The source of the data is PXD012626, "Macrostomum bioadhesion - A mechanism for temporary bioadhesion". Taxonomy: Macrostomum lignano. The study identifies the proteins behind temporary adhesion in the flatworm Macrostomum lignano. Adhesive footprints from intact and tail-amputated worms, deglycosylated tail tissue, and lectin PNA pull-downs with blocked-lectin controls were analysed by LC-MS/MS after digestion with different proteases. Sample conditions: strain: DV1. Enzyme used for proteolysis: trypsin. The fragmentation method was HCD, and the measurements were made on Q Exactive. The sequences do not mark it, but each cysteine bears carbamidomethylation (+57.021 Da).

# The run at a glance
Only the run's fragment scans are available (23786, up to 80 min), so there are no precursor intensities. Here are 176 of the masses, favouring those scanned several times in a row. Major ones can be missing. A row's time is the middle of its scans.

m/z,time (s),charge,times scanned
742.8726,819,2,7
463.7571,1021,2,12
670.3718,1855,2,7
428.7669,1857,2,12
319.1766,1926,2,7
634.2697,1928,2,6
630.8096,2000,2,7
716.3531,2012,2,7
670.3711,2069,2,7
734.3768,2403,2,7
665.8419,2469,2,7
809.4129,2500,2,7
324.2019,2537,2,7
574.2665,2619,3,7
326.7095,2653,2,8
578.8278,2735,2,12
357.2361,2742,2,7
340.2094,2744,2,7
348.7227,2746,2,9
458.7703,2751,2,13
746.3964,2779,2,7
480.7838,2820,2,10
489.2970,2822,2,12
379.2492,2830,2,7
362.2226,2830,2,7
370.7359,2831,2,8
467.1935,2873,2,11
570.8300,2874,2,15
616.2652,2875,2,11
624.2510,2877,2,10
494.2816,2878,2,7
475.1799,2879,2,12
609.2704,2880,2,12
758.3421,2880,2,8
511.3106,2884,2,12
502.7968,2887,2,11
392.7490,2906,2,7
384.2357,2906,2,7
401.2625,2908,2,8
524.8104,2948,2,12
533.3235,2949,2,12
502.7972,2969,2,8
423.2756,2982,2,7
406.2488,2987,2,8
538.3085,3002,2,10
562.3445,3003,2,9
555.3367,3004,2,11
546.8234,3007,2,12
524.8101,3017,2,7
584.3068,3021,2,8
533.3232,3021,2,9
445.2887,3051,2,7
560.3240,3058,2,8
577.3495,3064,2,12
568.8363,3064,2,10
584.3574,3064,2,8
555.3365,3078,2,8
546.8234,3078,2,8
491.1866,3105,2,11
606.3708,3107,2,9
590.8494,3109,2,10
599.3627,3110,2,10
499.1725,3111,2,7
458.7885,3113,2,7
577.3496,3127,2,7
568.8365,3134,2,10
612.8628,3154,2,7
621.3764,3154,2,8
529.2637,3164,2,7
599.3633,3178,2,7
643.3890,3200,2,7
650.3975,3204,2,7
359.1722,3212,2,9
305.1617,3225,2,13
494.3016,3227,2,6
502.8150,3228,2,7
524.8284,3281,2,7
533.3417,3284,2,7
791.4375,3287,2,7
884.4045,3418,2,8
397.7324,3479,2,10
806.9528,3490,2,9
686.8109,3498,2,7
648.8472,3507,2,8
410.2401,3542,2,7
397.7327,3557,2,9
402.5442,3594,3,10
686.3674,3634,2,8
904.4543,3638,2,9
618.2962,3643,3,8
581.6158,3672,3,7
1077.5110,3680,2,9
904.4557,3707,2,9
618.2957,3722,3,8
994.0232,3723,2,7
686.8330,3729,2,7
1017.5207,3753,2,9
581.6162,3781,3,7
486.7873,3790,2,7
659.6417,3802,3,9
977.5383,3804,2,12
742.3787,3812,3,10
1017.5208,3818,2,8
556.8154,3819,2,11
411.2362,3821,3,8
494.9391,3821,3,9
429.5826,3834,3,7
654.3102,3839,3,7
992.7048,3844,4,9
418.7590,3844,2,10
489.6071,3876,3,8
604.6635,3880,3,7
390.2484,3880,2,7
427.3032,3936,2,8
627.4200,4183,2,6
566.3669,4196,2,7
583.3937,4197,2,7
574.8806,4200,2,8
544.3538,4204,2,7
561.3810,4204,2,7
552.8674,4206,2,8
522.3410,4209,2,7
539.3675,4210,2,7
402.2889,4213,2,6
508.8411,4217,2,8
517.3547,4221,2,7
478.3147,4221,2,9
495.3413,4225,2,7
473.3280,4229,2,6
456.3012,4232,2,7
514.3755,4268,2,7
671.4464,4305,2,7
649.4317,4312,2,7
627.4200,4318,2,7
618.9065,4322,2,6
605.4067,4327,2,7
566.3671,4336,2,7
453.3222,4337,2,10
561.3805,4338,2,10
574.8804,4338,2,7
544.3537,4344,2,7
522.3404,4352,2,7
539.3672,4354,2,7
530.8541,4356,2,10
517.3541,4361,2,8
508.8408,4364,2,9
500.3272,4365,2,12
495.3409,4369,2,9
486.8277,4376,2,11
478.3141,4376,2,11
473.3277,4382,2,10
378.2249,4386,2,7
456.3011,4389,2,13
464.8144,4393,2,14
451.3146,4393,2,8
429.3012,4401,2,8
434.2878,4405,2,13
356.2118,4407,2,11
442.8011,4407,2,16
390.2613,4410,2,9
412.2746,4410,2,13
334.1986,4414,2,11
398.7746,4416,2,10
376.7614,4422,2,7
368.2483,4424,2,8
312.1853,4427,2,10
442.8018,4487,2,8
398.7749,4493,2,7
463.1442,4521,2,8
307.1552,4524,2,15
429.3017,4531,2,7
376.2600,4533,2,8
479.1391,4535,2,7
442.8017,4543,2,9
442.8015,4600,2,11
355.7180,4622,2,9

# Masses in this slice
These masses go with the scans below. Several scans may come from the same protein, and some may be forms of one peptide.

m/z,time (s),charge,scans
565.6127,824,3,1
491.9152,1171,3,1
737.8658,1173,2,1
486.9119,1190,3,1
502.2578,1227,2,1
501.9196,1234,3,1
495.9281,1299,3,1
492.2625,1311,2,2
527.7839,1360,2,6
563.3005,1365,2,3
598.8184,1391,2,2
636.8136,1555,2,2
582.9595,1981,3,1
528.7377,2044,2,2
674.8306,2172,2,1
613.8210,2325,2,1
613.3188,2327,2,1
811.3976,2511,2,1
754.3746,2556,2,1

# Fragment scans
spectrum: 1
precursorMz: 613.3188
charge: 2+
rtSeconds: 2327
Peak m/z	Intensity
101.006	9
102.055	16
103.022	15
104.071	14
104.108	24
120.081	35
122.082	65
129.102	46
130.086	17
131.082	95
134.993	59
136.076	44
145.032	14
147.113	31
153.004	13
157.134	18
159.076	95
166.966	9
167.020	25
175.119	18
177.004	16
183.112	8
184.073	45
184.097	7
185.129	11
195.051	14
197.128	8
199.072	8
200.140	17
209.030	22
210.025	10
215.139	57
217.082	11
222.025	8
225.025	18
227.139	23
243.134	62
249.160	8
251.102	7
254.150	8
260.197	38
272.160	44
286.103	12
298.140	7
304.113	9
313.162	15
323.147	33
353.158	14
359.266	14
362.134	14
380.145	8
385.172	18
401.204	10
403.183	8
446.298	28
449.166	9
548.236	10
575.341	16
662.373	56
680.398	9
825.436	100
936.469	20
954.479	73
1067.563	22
Sequences that fit:
#1 SALEYSESVLK (0.99)
Protein: Uncharacterized protein (BOX15_Mlig032047g1, A0A267GWA8)
What each peak is: imm. E at 102.06, y1-H2O+ at 129.10, y1-NH3+ at 130.09, a2+ at 131.08, imm. Y at 136.08, y1+ at 147.11, int(AL-CO) at 157.13, b2+ at 159.08, int(AL) at 185.13, int(SE-H2O) at 199.07, int(LE-CO) at 215.14, int(SE) at 217.08, int(LE) at 243.13, int(YS) at 251.10, b3-H2O+ at 254.15, y2+ at 260.20, b3+ at 272.16, int(SES-H2O) at 286.10, int(SES) at 304.11, y3+ at 359.27, int(EYS-H2O) at 362.13, int(EYS) at 380.15, b4+ at 401.20, int(SESV) at 403.18, y4+ at 446.30, y5+ at 575.34, y6+ at 662.37, y7+ at 825.44, y8-H2O+ at 936.47, y8+ at 954.48, y9+ at 1067.56

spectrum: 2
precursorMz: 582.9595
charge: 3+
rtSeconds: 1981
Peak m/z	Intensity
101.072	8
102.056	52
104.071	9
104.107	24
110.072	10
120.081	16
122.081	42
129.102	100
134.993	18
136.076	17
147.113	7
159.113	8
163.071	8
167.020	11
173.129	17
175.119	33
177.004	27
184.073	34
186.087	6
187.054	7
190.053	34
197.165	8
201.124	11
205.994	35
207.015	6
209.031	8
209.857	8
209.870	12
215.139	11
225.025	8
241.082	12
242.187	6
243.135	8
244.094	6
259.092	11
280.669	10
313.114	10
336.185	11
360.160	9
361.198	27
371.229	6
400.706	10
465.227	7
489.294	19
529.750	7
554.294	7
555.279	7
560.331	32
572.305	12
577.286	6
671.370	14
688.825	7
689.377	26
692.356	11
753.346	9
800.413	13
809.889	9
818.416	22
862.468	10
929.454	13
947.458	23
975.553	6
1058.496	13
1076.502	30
Sequences that fit:
#1 KLENSVEEEEAKWR (0.99)
Protein: Uncharacterized protein (BOX15_Mlig032047g1, A0A267GWA8)
What each peak is: imm. E at 102.06, y1+ at 175.12, b2+ at 242.19, y4++ at 280.67, b6++ at 336.19, y2+ at 361.20, b3+ at 371.23, b7++ at 400.71, b8++ at 465.23, y3+ at 489.29, b9++ at 529.75, b5-H2O+ at 554.29, b5-NH3+ at 555.28, y4+ at 560.33, b5+ at 572.31, prec-NH3+++ at 577.29, b6+ at 671.37, y11++ at 688.83, y5+ at 689.38, y12++ at 753.35, b7+ at 800.41, y13++ at 809.89, y6+ at 818.42, b8+ at 929.45, y7+ at 947.46, b9+ at 1058.50, y8+ at 1076.50

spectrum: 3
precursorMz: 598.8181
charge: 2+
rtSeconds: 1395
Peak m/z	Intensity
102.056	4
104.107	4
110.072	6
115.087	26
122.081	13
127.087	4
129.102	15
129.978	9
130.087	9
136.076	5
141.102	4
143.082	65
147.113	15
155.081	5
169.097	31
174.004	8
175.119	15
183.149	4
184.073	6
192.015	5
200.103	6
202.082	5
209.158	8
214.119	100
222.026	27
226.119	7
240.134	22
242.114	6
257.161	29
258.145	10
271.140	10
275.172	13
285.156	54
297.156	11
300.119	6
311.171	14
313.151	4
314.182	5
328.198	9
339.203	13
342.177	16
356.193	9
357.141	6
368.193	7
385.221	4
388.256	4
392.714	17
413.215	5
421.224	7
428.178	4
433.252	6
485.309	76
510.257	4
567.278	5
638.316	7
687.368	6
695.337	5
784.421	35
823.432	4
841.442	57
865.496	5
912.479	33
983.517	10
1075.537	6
Sequences that fit:
#1 AAAAAGPSDPIQK (0.99)
Protein: Uncharacterized protein (BOX15_Mlig009298g1, A0A267FNM4)
What each peak is: a2+ at 115.09, int(GP-CO) at 127.09, y1-H2O+ at 129.10, y1-NH3+ at 130.09, b2+ at 143.08, y1+ at 147.11, int(GP) at 155.08, int(AAG) at 200.10, b3+ at 214.12, int(AGP) at 226.12, int(GPS) at 242.11, y2-H2O+ at 257.16, y2-NH3+ at 258.15, int(AAAG) at 271.14, y2+ at 275.17, b4+ at 285.16, int(AAGP) at 297.16, int(PSD) at 300.12, int(AGPS) at 313.15, a5+ at 328.20, int(PIQ) at 339.20, b5+ at 356.19, int(GPSD) at 357.14, a6+ at 385.22, y3+ at 388.26, y7++ at 392.71, b6+ at 413.22, y8++ at 421.22, y4+ at 485.31, int(PSDPI) at 510.26, int(PSDPIQ) at 638.32, y6+ at 687.37, y7+ at 784.42, y8-H2O+ at 823.43, y8+ at 841.44, y9+ at 912.48, y10+ at 983.52

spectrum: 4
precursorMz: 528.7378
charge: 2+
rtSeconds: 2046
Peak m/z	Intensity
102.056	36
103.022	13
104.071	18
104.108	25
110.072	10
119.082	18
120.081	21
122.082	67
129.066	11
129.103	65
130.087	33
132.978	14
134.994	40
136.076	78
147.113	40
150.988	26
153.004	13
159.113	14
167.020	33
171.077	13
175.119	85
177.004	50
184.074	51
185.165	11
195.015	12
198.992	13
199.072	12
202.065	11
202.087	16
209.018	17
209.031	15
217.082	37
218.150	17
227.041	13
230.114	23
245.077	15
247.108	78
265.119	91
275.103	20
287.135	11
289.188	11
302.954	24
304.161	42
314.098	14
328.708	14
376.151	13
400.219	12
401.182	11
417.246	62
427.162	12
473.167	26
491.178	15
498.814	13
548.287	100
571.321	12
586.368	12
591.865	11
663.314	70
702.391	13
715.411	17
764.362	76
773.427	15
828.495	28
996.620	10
Sequences that fit:
#1 EYTDMLER (0.99)
Protein: Uncharacterized protein (BOX15_Mlig009298g1, A0A267FNM4)
What each peak is: a1+ at 102.06, imm. Y at 136.08, y1+ at 175.12, a2+ at 265.12, b2-H2O+ at 275.10, y2-NH3+ at 287.14, y2+ at 304.16, b3-H2O+ at 376.15, y3-NH3+ at 400.22, y3+ at 417.25, b4-H2O+ at 491.18, y4+ at 548.29, y5+ at 663.31, y6+ at 764.36

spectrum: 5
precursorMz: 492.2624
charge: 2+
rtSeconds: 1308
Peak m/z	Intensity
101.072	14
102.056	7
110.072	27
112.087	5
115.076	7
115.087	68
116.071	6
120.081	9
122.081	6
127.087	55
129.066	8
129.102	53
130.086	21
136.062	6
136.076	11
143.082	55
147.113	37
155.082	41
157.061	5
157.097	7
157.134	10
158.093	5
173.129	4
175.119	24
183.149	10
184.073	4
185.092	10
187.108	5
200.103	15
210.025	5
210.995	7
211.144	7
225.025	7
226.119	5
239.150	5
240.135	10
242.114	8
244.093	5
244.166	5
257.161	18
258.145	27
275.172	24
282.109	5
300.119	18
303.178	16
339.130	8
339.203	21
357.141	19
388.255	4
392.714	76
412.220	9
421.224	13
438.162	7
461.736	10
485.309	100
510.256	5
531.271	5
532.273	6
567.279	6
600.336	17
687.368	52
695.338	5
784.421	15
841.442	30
Against scan 3, the neutral mass is about 213.11 Da lighter. The peaks in common include that scan's y2+, y3+, y4+, y6+, y7+, y7++, y8+ and y8++. Shifted by that mass: that scan's b6+ to 200.10 (b3+ here).
Sequences that fit:
#1 AAGPSDPIQK (0.99)
Protein: Uncharacterized protein (BOX15_Mlig009298g1, A0A267FNM4)
What each peak is: imm. Q at 101.07, a2+ at 115.09, int(GP-CO) at 127.09, int(AG) at 129.07, y1-H2O+ at 129.10, y1-NH3+ at 130.09, b2+ at 143.08, y1+ at 147.11, int(GP) at 155.08, int(PS-CO) at 157.10, int(PI-CO) at 183.15, int(PS) at 185.09, b3+ at 200.10, int(PI) at 211.14, int(AGP) at 226.12, int(GPS) at 242.11, y2-H2O+ at 257.16, y2-NH3+ at 258.15, y2+ at 275.17, int(PSD-H2O) at 282.11, int(PSD) at 300.12, int(PIQ) at 339.20, int(GPSD) at 357.14, y3+ at 388.26, y7++ at 392.71, y8-H2O++ at 412.22, y8++ at 421.22, y4+ at 485.31, int(PSDPI) at 510.26, y5+ at 600.34, y6+ at 687.37, y7+ at 784.42, y8+ at 841.44

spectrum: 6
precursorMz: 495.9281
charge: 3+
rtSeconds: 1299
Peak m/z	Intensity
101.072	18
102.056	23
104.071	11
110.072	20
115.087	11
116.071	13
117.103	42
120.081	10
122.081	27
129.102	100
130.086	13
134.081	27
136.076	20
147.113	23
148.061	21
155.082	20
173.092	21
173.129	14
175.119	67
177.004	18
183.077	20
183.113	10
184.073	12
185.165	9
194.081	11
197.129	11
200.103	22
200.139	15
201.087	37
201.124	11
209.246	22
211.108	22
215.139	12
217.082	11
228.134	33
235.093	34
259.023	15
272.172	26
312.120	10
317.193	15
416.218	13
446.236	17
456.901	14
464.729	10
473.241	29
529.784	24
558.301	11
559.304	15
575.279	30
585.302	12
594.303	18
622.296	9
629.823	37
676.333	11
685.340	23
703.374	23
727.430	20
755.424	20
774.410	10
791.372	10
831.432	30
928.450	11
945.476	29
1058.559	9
Sequences that fit:
#1 VQAELNGAKEEAAR (0.99)
Protein: Uncharacterized protein (BOX15_Mlig032047g1, A0A267GWA8)
What each peak is: imm. Q at 101.07, imm. E at 102.06, y1+ at 175.12, a2+ at 200.14, b2-NH3+ at 211.11, b2+ at 228.13, y3+ at 317.19, y8++ at 416.22, y4+ at 446.24, y9-NH3++ at 464.73, y9++ at 473.24, y10++ at 529.78, y5+ at 575.28, y11++ at 594.30, y12++ at 629.82, y13-NH3++ at 685.34, y6+ at 703.37, y7+ at 774.41, y8+ at 831.43, y9-NH3+ at 928.45, y9+ at 945.48, y10+ at 1058.56

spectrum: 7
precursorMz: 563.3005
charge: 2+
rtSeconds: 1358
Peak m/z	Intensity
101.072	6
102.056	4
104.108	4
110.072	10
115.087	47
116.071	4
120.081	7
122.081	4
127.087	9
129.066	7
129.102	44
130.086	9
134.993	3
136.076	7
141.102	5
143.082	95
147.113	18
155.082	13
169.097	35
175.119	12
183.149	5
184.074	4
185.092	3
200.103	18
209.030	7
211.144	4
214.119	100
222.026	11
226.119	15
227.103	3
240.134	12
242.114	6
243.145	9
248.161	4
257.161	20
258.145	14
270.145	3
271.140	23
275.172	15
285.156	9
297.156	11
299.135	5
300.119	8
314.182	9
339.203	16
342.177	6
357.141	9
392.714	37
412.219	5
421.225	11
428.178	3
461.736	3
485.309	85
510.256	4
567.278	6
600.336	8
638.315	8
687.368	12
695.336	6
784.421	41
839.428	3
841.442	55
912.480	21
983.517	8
Compared with scan 3, the neutral mass is about 71.04 Da lighter. Recurring here: that scan's y4+, y6+, y7+, y7++, y8+, y8++, y9+ and y10+. Shifted by that mass: that scan's b6+ to 342.18 (b5+ here).
Sequences that fit:
#1 AAAAGPSDPIQK (0.99)
Protein: Uncharacterized protein (BOX15_Mlig009298g1, A0A267FNM4)
What each peak is: imm. Q at 101.07, a2+ at 115.09, int(GP-CO) at 127.09, int(AG) at 129.07, y1-H2O+ at 129.10, y1-NH3+ at 130.09, b2+ at 143.08, y1+ at 147.11, int(GP) at 155.08, int(PI-CO) at 183.15, int(PS) at 185.09, int(AAG) at 200.10, int(PI) at 211.14, b3+ at 214.12, int(AGP) at 226.12, int(GPS) at 242.11, y2-H2O+ at 257.16, y2-NH3+ at 258.15, int(AAAG) at 271.14, y2+ at 275.17, b4+ at 285.16, int(AAGP) at 297.16, int(PSD) at 300.12, a5+ at 314.18, int(PIQ) at 339.20, b5+ at 342.18, int(GPSD) at 357.14, y7++ at 392.71, y8-H2O++ at 412.22, y8++ at 421.23, y4+ at 485.31, int(PSDPI) at 510.26, y5+ at 600.34, int(PSDPIQ) at 638.32, y6+ at 687.37, y7+ at 784.42, y8+ at 841.44, y9+ at 912.48, y10+ at 983.52

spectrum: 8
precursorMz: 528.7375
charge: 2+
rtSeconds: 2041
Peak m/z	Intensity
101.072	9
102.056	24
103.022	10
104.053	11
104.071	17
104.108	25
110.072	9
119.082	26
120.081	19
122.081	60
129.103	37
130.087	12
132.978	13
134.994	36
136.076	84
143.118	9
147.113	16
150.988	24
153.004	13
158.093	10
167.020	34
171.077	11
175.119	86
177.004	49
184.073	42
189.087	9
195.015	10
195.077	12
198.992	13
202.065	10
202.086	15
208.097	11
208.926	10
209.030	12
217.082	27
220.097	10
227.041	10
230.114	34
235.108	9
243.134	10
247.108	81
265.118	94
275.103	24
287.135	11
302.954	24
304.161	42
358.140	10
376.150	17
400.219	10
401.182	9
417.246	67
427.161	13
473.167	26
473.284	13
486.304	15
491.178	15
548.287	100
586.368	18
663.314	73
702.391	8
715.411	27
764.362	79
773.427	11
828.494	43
The same precursor as scan 4 and at about the same time. Shared peaks include that scan's y1+, y2+, y3+, y4+, y5+ and y6+.
Sequences that fit:
#1 EYTDMLER (0.99)
Protein: Uncharacterized protein (BOX15_Mlig009298g1, A0A267FNM4)
What each peak is: a1+ at 102.06, imm. M at 104.05, imm. Y at 136.08, y1-NH3+ at 158.09, y1+ at 175.12, int(TD-CO) at 189.09, int(TD) at 217.08, int(LE) at 243.13, a2+ at 265.12, b2-H2O+ at 275.10, y2-NH3+ at 287.14, y2+ at 304.16, b3-H2O+ at 376.15, y3-NH3+ at 400.22, y3+ at 417.25, b4-H2O+ at 491.18, y4+ at 548.29, y5+ at 663.31, y6+ at 764.36
Apparently also in the isolation window: TQLELAQVR (2+, m/z 529.30): b2+ at 230.11, y4+ at 473.28, y5+ at 586.37, y6+ at 715.41, y7+ at 828.49

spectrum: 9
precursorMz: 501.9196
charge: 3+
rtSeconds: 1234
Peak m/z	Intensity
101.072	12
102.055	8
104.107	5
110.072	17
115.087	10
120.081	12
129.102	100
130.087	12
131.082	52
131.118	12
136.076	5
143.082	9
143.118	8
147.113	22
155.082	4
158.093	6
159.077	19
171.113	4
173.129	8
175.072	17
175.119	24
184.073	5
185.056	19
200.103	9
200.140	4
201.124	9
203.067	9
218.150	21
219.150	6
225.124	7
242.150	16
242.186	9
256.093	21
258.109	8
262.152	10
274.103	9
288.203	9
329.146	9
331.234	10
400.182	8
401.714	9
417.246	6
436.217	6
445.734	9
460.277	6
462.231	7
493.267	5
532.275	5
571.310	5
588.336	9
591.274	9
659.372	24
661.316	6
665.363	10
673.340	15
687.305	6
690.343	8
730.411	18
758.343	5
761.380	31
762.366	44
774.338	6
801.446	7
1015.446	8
Sequences that fit:
#1 SAGERDSAAAQEIAK (0.99)
Protein: Uncharacterized protein (BOX15_Mlig032047g1, A0A267GWA8)
What each peak is: imm. Q at 101.07, imm. E at 102.06, y1-H2O+ at 129.10, y1-NH3+ at 130.09, a2+ at 131.08, y1+ at 147.11, b2+ at 159.08, y2-H2O+ at 200.14, y2-NH3+ at 201.12, y2+ at 218.15, int(DSA-H2O) at 256.09, int(AGE) at 258.11, int(DSA) at 274.10, int(AQE) at 329.15, y3+ at 331.23, int(AAQE) at 400.18, y4+ at 460.28, y5-NH3+ at 571.31, y5+ at 588.34, y6+ at 659.37, y13++ at 673.34, y7+ at 730.41, b8+ at 774.34, y8+ at 801.45

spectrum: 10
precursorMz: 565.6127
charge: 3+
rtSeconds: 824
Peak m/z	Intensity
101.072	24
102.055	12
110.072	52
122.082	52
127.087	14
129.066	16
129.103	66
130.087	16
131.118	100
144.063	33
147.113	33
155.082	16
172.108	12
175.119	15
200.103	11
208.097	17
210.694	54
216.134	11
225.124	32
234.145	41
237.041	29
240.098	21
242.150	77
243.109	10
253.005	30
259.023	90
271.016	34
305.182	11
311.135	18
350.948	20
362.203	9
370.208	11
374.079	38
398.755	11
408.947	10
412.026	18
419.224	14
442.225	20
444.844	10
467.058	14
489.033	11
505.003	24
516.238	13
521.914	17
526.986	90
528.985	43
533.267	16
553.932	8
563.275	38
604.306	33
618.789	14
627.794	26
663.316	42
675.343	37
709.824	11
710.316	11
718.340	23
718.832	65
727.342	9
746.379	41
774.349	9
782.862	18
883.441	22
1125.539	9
Sequences that fit:
#1 LQQAEGGQHAAANGGASK (0.99)
Protein: Uncharacterized protein (BOX15_Mlig032047g1, A0A267GWA8)
What each peak is: imm. Q at 101.07, imm. E at 102.06, imm. H at 110.07, int(GA) at 129.07, y1-H2O+ at 129.10, y1-NH3+ at 130.09, y1+ at 147.11, int(QA-CO) at 172.11, int(QA) at 200.10, y2-H2O+ at 216.13, b2-NH3+ at 225.12, y2+ at 234.15, b2+ at 242.15, int(GGQ) at 243.11, y3+ at 305.18, y4+ at 362.20, b3+ at 370.21, y5+ at 419.22, y10++ at 442.23, y6-NH3+ at 516.24, y6+ at 533.27, y13++ at 563.28, y7+ at 604.31, y14-H2O++ at 618.79, y14++ at 627.79, y15++ at 663.32, y8+ at 675.34, y16-H2O++ at 718.34, y16-NH3++ at 718.83, y16++ at 727.34, y9+ at 746.38, y17-NH3++ at 782.86, y10+ at 883.44, y13+ at 1125.54

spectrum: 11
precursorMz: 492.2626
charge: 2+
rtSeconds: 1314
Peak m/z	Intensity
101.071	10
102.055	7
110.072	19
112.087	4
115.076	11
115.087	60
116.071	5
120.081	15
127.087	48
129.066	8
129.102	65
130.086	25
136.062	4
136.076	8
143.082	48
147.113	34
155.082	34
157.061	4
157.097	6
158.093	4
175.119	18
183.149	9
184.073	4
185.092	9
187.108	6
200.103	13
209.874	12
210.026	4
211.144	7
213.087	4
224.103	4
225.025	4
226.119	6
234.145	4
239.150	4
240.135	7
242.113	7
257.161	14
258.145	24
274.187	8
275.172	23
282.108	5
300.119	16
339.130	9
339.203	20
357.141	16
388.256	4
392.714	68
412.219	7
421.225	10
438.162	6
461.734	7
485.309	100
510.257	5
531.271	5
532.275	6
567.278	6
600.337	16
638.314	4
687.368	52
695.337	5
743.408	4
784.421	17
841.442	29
The same precursor as scan 5 and at about the same time. Shared peaks include scan 5's y3+, y4+, y5+, y6+, y7+, y7++, y8+ and y8++.
Sequences that fit:
#1 AAGPSDPIQK (0.99)
Protein: Uncharacterized protein (BOX15_Mlig009298g1, A0A267FNM4)
What each peak is: imm. Q at 101.07, a2+ at 115.09, int(GP-CO) at 127.09, int(AG) at 129.07, y1-H2O+ at 129.10, y1-NH3+ at 130.09, b2+ at 143.08, y1+ at 147.11, int(GP) at 155.08, int(PS-CO) at 157.10, int(PI-CO) at 183.15, int(PS) at 185.09, b3+ at 200.10, int(PI) at 211.14, int(DP) at 213.09, int(GPS-H2O) at 224.10, int(AGP) at 226.12, int(GPS) at 242.11, y2-H2O+ at 257.16, y2-NH3+ at 258.15, y2+ at 275.17, int(PSD-H2O) at 282.11, int(PSD) at 300.12, int(PIQ) at 339.20, int(GPSD) at 357.14, y3+ at 388.26, y7++ at 392.71, y8-H2O++ at 412.22, y8++ at 421.23, y4+ at 485.31, int(PSDPI) at 510.26, y5+ at 600.34, int(PSDPIQ) at 638.31, y6+ at 687.37, y7+ at 784.42, y8+ at 841.44

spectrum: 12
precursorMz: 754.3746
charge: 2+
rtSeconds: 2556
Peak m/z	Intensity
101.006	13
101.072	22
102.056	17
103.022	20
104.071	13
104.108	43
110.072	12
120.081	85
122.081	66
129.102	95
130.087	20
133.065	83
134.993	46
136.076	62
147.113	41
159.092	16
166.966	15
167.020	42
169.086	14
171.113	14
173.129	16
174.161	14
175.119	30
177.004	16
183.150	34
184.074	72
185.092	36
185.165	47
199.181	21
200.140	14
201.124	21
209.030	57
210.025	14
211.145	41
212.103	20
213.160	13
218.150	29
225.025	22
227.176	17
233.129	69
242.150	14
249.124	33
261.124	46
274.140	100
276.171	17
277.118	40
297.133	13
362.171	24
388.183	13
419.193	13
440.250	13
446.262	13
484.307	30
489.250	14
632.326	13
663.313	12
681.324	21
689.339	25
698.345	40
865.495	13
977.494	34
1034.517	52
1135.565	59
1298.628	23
Sequences that fit:
#1 FEFKEPTLQNPSA (0.65)
#2 something else (0.35)
Protein: Uncharacterized protein (BOX15_Mlig009298g1, A0A267FNM4), if the peptide is right
What each peak is: imm. Q at 101.07, imm. E at 102.06, imm. F at 120.08, a2+ at 249.12, y3+ at 274.14, b2+ at 277.12, y4+ at 388.18, b5-H2O+ at 663.31, b5+ at 681.32

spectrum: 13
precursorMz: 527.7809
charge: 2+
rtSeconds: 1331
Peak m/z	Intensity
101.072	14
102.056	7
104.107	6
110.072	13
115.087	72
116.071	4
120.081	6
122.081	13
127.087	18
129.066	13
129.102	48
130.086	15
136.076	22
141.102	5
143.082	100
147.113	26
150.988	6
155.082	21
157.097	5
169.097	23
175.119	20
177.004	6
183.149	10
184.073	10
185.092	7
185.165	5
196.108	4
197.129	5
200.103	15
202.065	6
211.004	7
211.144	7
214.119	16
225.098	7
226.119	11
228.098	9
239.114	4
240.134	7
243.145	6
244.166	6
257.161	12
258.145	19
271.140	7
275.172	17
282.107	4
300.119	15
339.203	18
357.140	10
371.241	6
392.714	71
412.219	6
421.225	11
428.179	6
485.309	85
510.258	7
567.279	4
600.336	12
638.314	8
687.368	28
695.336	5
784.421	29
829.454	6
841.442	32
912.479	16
Compared with scan 11, the neutral mass is about 71.04 Da heavier. Recurring here: scan 11's y2+, y4+, y5+, y6+, y7+, y7++, y8+ and y8++. Shifted by that mass: scan 11's b3+ to 271.14 (b4+ here).
Sequences that fit:
#1 AAAGPSDPIQK (0.99)
Protein: Uncharacterized protein (BOX15_Mlig009298g1, A0A267FNM4)
What each peak is: imm. Q at 101.07, a2+ at 115.09, int(GP-CO) at 127.09, int(AG) at 129.07, y1-H2O+ at 129.10, y1-NH3+ at 130.09, b2+ at 143.08, y1+ at 147.11, int(GP) at 155.08, int(PS-CO) at 157.10, int(PI-CO) at 183.15, int(PS) at 185.09, b3-H2O+ at 196.11, int(AAG) at 200.10, int(PI) at 211.14, b3+ at 214.12, int(AGP) at 226.12, a4+ at 243.15, y2-H2O+ at 257.16, y2-NH3+ at 258.15, b4+ at 271.14, y2+ at 275.17, int(PSD-H2O) at 282.11, int(PSD) at 300.12, int(PIQ) at 339.20, int(GPSD) at 357.14, y7++ at 392.71, y8-H2O++ at 412.22, y8++ at 421.23, y4+ at 485.31, int(PSDPI) at 510.26, y5+ at 600.34, int(PSDPIQ) at 638.31, y6+ at 687.37, y7+ at 784.42, y8+ at 841.44, y9+ at 912.48

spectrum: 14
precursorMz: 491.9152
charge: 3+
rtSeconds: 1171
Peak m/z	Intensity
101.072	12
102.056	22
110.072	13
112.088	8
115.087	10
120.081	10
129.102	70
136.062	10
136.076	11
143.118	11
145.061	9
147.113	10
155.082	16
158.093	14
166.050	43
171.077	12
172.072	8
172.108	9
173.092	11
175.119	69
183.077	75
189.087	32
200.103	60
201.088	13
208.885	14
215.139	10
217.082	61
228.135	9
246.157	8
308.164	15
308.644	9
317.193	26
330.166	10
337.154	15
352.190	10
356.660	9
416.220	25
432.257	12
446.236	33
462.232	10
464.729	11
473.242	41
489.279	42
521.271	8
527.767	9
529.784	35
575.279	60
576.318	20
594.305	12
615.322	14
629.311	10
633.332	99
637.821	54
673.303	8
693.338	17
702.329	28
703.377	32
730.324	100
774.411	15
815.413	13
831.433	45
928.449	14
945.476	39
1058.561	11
Sequences that fit:
#1 AQSELNGAKEEAAR (0.99)
Protein: Uncharacterized protein (BOX15_Mlig032047g1, A0A267GWA8)
What each peak is: imm. Q at 101.07, imm. E at 102.06, imm. R-NH3 at 112.09, y1-NH3+ at 158.09, int(NG) at 172.07, a2+ at 172.11, int(EA-CO) at 173.09, y1+ at 175.12, b2-NH3+ at 183.08, int(SE-CO) at 189.09, b2+ at 200.10, int(EA) at 201.09, int(SE) at 217.08, int(LN) at 228.14, y2+ at 246.16, y3+ at 317.19, int(SEL) at 330.17, y6++ at 352.19, y8++ at 416.22, y4+ at 446.24, y9-NH3++ at 464.73, y9++ at 473.24, y10-NH3++ at 521.27, y10++ at 529.78, y5+ at 575.28, y11++ at 594.31, y12-NH3++ at 629.31, y12++ at 637.82, y13-NH3++ at 693.34, y6+ at 703.38, y7+ at 774.41, y8+ at 831.43, y9-NH3+ at 928.45, y9+ at 945.48, y10+ at 1058.56

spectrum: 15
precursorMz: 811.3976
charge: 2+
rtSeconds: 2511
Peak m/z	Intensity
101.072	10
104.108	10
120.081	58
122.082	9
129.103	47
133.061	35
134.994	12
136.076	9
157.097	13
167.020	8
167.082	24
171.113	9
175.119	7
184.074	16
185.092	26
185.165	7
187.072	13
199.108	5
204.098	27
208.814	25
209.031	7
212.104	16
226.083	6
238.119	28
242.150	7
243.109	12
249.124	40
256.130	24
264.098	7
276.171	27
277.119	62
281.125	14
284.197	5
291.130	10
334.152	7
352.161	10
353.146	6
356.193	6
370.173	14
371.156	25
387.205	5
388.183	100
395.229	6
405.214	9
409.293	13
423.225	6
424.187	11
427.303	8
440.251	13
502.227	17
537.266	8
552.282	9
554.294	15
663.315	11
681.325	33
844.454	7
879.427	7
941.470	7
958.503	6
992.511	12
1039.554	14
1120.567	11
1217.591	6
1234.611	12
Sequences that fit:
#1 FEFKEPTLQNPSAN (0.99)
Protein: Uncharacterized protein (BOX15_Mlig009298g1, A0A267FNM4)
What each peak is: imm. Q at 101.07, imm. F at 120.08, y1+ at 133.06, int(PS-CO) at 157.10, int(PS-H2O) at 167.08, int(PT-CO) at 171.11, int(PS) at 185.09, y2-NH3+ at 187.07, int(PT) at 199.11, y2+ at 204.10, int(NP) at 212.10, int(PSA-H2O) at 238.12, int(LQ) at 242.15, int(QN) at 243.11, a2+ at 249.12, int(PSA) at 256.13, int(FK) at 276.17, b2+ at 277.12, y3+ at 291.13, int(LQN) at 356.19, y4-H2O+ at 370.17, y4-NH3+ at 371.16, int(EFK-H2O) at 387.21, y4+ at 388.18, int(EFK) at 405.21, b3+ at 424.19, int(PTLQ) at 440.25, y5+ at 502.23, b4+ at 552.28, int(PTLQN) at 554.29, b5-H2O+ at 663.32, b5+ at 681.33, b7+ at 879.43, y9+ at 941.47, b8+ at 992.51, b9+ at 1120.57, b10-NH3+ at 1217.59, b10+ at 1234.61

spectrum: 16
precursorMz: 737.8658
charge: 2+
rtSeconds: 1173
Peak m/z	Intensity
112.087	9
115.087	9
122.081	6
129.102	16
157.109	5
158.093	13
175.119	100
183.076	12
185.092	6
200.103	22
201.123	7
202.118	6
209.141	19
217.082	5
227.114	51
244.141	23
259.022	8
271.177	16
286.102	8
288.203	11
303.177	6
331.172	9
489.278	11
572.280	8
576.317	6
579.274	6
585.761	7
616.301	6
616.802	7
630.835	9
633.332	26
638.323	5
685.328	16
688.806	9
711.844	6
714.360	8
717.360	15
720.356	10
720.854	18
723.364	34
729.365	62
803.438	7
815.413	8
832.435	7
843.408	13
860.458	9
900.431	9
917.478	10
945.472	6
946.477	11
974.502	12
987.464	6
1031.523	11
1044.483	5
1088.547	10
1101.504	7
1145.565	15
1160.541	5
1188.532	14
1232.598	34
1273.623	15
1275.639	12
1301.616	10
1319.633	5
Sequences that fit: unidentified

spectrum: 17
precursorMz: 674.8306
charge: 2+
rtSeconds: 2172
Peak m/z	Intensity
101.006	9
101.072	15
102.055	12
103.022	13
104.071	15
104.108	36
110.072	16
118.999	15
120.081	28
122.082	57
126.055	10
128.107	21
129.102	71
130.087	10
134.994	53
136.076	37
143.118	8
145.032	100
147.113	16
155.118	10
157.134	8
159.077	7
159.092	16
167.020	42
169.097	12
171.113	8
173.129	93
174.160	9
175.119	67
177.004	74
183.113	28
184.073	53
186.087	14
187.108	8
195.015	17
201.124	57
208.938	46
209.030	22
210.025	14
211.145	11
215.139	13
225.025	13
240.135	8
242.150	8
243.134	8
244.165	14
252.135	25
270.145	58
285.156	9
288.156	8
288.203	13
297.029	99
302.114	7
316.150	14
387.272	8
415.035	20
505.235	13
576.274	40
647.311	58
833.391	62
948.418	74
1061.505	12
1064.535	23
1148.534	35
Sequences that fit:
#1 VTSIDWAANTDR (0.99)
Protein: Arp2/3 complex 41 kDa subunit (BOX15_Mlig032797g2, A0A267EUE1)
What each peak is: imm. W at 159.09, a2+ at 173.13, y1+ at 175.12, b2-H2O+ at 183.11, b2+ at 201.12, b3-H2O+ at 270.15, b3+ at 288.16, int(SID) at 316.15, y4+ at 505.24, y5+ at 576.27, y6+ at 647.31, y7+ at 833.39, y8+ at 948.42, y9+ at 1061.51, y10+ at 1148.53

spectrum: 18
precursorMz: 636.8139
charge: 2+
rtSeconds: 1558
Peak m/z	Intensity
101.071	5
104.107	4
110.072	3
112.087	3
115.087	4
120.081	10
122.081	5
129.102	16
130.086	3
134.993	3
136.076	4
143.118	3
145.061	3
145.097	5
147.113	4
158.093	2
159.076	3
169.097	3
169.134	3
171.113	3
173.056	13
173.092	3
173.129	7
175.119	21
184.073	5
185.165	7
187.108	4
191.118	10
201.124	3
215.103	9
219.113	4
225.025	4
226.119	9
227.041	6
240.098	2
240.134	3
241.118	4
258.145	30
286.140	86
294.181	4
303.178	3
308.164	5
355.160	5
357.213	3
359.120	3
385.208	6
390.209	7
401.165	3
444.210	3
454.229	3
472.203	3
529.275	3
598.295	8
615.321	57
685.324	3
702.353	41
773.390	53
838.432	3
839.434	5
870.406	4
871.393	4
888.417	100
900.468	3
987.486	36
Sequences that fit:
#1 DGLVDASPQSQR (0.99)
Protein: a variant or close relative of Uncharacterized protein (BOX15_Mlig009298g1, A0A267FNM4)
What each peak is: imm. Q at 101.07, imm. R-NH3 at 112.09, int(GL-CO) at 143.12, a2+ at 145.06, y1-NH3+ at 158.09, int(AS) at 159.08, int(GL) at 171.11, b2+ at 173.06, y1+ at 175.12, int(VD-CO) at 187.11, int(VD) at 215.10, int(PQ) at 226.12, a3+ at 258.15, b3+ at 286.14, y2+ at 303.18, a4+ at 357.21, b4+ at 385.21, y3+ at 390.21, y5-NH3+ at 598.30, y5+ at 615.32, y6-NH3+ at 685.32, y6+ at 702.35, y7+ at 773.39, y8-H2O+ at 870.41, y8-NH3+ at 871.39, y8+ at 888.42, y9+ at 987.49

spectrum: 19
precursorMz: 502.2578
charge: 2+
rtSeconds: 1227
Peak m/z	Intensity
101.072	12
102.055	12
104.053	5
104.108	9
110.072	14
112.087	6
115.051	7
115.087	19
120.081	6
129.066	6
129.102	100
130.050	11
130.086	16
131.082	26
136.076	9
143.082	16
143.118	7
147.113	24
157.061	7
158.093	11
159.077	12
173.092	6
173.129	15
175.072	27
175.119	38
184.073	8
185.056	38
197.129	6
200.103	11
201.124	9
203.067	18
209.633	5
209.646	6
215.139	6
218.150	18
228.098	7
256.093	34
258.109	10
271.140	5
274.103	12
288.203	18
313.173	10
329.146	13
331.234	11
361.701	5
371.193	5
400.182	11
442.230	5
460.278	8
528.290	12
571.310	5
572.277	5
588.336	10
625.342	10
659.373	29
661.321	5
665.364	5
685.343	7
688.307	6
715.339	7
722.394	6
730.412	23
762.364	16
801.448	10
Compared with scan 9, the neutral mass is about 500.24 Da lighter. Recurring here: that scan's y1+, y2+, y3+, y4+, y5+, y6+, y7+ and y8+. Shifted by that mass: that scan's b8+ to 274.10 (b3+ here).
Sequences that fit:
#1 DSAAAQEIAK (0.99)
Protein: Uncharacterized protein (BOX15_Mlig032047g1, A0A267GWA8)
What each peak is: imm. Q at 101.07, imm. E at 102.06, y1-H2O+ at 129.10, y1-NH3+ at 130.09, y1+ at 147.11, a2+ at 175.07, b2-H2O+ at 185.06, y2-NH3+ at 201.12, b2+ at 203.07, y2+ at 218.15, b3-H2O+ at 256.09, int(AAQ) at 271.14, b3+ at 274.10, int(AQE) at 329.15, y3+ at 331.23, int(QEI) at 371.19, int(AAQE) at 400.18, int(AQEI) at 442.23, y4+ at 460.28, y5-NH3+ at 571.31, y5+ at 588.34, y6+ at 659.37, y7+ at 730.41, y8+ at 801.45

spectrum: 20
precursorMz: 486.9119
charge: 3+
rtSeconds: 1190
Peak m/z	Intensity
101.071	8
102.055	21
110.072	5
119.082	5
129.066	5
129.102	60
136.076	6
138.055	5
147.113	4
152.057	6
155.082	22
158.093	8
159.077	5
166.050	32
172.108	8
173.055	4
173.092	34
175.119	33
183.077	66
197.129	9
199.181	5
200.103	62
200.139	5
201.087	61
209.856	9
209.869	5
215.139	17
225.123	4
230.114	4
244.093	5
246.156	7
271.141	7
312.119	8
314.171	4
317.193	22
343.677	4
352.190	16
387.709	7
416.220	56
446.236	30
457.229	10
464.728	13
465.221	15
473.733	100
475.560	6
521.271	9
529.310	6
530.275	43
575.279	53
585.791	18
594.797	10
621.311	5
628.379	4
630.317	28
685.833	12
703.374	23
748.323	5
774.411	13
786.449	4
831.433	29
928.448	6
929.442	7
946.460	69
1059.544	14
Sequences that fit:
#1 AQAELN[+0.9840]GAKEEAAR (0.99)
Protein: Uncharacterized protein (BOX15_Mlig032047g1, A0A267GWA8)
What each peak is: imm. Q at 101.07, imm. E at 102.06, int(GA) at 129.07, y1-NH3+ at 158.09, a2+ at 172.11, int(N[+0.9840]G) at 173.06, int(AE-CO) at 173.09, y1+ at 175.12, b2-NH3+ at 183.08, b2+ at 200.10, int(AK) at 200.14, int(AE) at 201.09, int(N[+0.9840]GA) at 244.09, y2+ at 246.16, b3+ at 271.14, int(AEL) at 314.17, y3+ at 317.19, y6-NH3++ at 343.68, y6++ at 352.19, y7++ at 387.71, y8++ at 416.22, y4+ at 446.24, y9-H2O++ at 464.73, y9-NH3++ at 465.22, y9++ at 473.73, y10-H2O++ at 521.27, y10++ at 530.28, y5+ at 575.28, y11-H2O++ at 585.79, y11++ at 594.80, y12-H2O++ at 621.31, y12++ at 630.32, y13-NH3++ at 685.83, y6+ at 703.37, y7+ at 774.41, y8+ at 831.43, y9-H2O+ at 928.45, y9-NH3+ at 929.44, y9+ at 946.46, y10+ at 1059.54

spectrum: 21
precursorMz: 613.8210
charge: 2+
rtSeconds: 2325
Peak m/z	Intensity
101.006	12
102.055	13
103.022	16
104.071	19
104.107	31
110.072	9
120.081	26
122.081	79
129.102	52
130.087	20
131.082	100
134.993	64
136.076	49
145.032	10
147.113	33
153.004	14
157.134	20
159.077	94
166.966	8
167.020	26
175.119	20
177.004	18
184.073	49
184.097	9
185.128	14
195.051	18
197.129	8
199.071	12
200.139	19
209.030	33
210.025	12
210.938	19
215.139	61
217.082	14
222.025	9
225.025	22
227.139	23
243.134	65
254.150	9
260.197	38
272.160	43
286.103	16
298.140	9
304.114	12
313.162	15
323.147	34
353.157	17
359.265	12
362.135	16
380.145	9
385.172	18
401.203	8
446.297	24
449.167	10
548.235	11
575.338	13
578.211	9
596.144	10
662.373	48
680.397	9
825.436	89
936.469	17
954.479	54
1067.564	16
Sequences that fit:
#1 SALEYSESVLK as its M+1 isotope (0.99)
Protein: Uncharacterized protein (BOX15_Mlig032047g1, A0A267GWA8)
What each peak is: imm. E at 102.06, y1-H2O+ at 129.10, y1-NH3+ at 130.09, a2+ at 131.08, imm. Y at 136.08, y1+ at 147.11, b2+ at 159.08, b3-H2O+ at 254.15, y2+ at 260.20, b3+ at 272.16, int(SES-H2O) at 286.10, int(SES) at 304.11, y3+ at 359.27, int(EYS-H2O) at 362.14, int(EYS) at 380.15, b4+ at 401.20, y4+ at 446.30, y5+ at 575.34, y6+ at 662.37, y7+ at 825.44, y8-H2O+ at 936.47, y8+ at 954.48, y9+ at 1067.56

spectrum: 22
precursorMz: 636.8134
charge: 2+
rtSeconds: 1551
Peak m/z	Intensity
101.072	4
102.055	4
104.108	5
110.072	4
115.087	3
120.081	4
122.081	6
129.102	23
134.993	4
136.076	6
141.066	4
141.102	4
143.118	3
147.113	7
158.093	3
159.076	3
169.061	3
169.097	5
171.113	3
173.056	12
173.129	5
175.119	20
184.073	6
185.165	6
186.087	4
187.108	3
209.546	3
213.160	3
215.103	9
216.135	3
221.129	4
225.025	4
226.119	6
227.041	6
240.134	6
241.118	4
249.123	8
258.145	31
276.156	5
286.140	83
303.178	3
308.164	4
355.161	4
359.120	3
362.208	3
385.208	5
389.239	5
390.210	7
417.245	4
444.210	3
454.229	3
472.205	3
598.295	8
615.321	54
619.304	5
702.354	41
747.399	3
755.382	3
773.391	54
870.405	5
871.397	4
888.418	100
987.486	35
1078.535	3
The same precursor as scan 18 and at about the same time. Shared peaks include that scan's y1+, y2+, y3+, y5+, y6+, y7+, y8+ and y9+.
Sequences that fit:
#1 DGLVDASPQSQR (0.99)
Protein: a variant or close relative of Uncharacterized protein (BOX15_Mlig009298g1, A0A267FNM4)
What each peak is: imm. Q at 101.07, int(AS-H2O) at 141.07, int(GL-CO) at 143.12, y1-NH3+ at 158.09, int(AS) at 159.08, int(GL) at 171.11, b2+ at 173.06, y1+ at 175.12, int(LV-CO) at 185.17, int(VD-CO) at 187.11, int(LV) at 213.16, int(VD) at 215.10, int(PQ) at 226.12, a3+ at 258.15, b3+ at 286.14, y2+ at 303.18, b4+ at 385.21, y3+ at 390.21, y5-NH3+ at 598.30, y5+ at 615.32, y6+ at 702.35, y7-H2O+ at 755.38, y7+ at 773.39, y8-H2O+ at 870.41, y8-NH3+ at 871.40, y8+ at 888.42, y9+ at 987.49

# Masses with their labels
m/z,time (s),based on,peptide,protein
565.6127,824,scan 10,LQQAEGGQHAAANGGASK,Uncharacterized protein (A0A267GWA8)
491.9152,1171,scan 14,AQSELNGAKEEAAR,Uncharacterized protein (A0A267GWA8)
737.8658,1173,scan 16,unassigned,-
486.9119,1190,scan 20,AQAELN[+0.9840]GAKEEAAR,Uncharacterized protein (A0A267GWA8)
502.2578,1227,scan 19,DSAAAQEIAK,Uncharacterized protein (A0A267GWA8)
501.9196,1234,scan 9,SAGERDSAAAQEIAK,Uncharacterized protein (A0A267GWA8)
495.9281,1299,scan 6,VQAELNGAKEEAAR,Uncharacterized protein (A0A267GWA8)
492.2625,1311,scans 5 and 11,AAGPSDPIQK,Uncharacterized protein (A0A267FNM4)
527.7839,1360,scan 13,AAAGPSDPIQK,Uncharacterized protein (A0A267FNM4)
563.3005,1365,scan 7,AAAAGPSDPIQK,Uncharacterized protein (A0A267FNM4)
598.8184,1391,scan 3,AAAAAGPSDPIQK,Uncharacterized protein (A0A267FNM4)
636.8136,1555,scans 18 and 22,DGLVDASPQSQR,a variant or close relative of Uncharacterized protein (A0A267FNM4)
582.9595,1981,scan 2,KLENSVEEEEAKWR,Uncharacterized protein (A0A267GWA8)
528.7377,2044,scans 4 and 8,EYTDMLER,Uncharacterized protein (A0A267FNM4)
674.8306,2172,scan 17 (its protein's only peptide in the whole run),VTSIDWAANTDR,Arp2/3 complex 41 kDa subunit (A0A267EUE1) (rests on one peptide)
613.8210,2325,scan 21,SALEYSESVLK as its M+1 isotope,Uncharacterized protein (A0A267GWA8)
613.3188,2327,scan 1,SALEYSESVLK,Uncharacterized protein (A0A267GWA8)
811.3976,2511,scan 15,FEFKEPTLQNPSAN,Uncharacterized protein (A0A267FNM4)
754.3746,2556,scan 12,FEFKEPTLQNPSA (uncertain),"Uncharacterized protein (A0A267FNM4), if the peptide is right"

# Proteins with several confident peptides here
- Scans 1, 2, 6, 9, 10, 14, 19, 20 and 21: 8 peptides of Uncharacterized protein (BOX15_Mlig032047g1, A0A267GWA8). These scans cover residues 713-726, 825-838, 867-880, 912-926, 929-953 and 1022-1039 of its 1067 residues.
- Scans 3, 4, 5, 7, 8, 11, 13, 15, 18 and 22: 7 peptides of Uncharacterized protein (BOX15_Mlig009298g1, A0A267FNM4) or of its close relatives. Scan 12 may belong here too.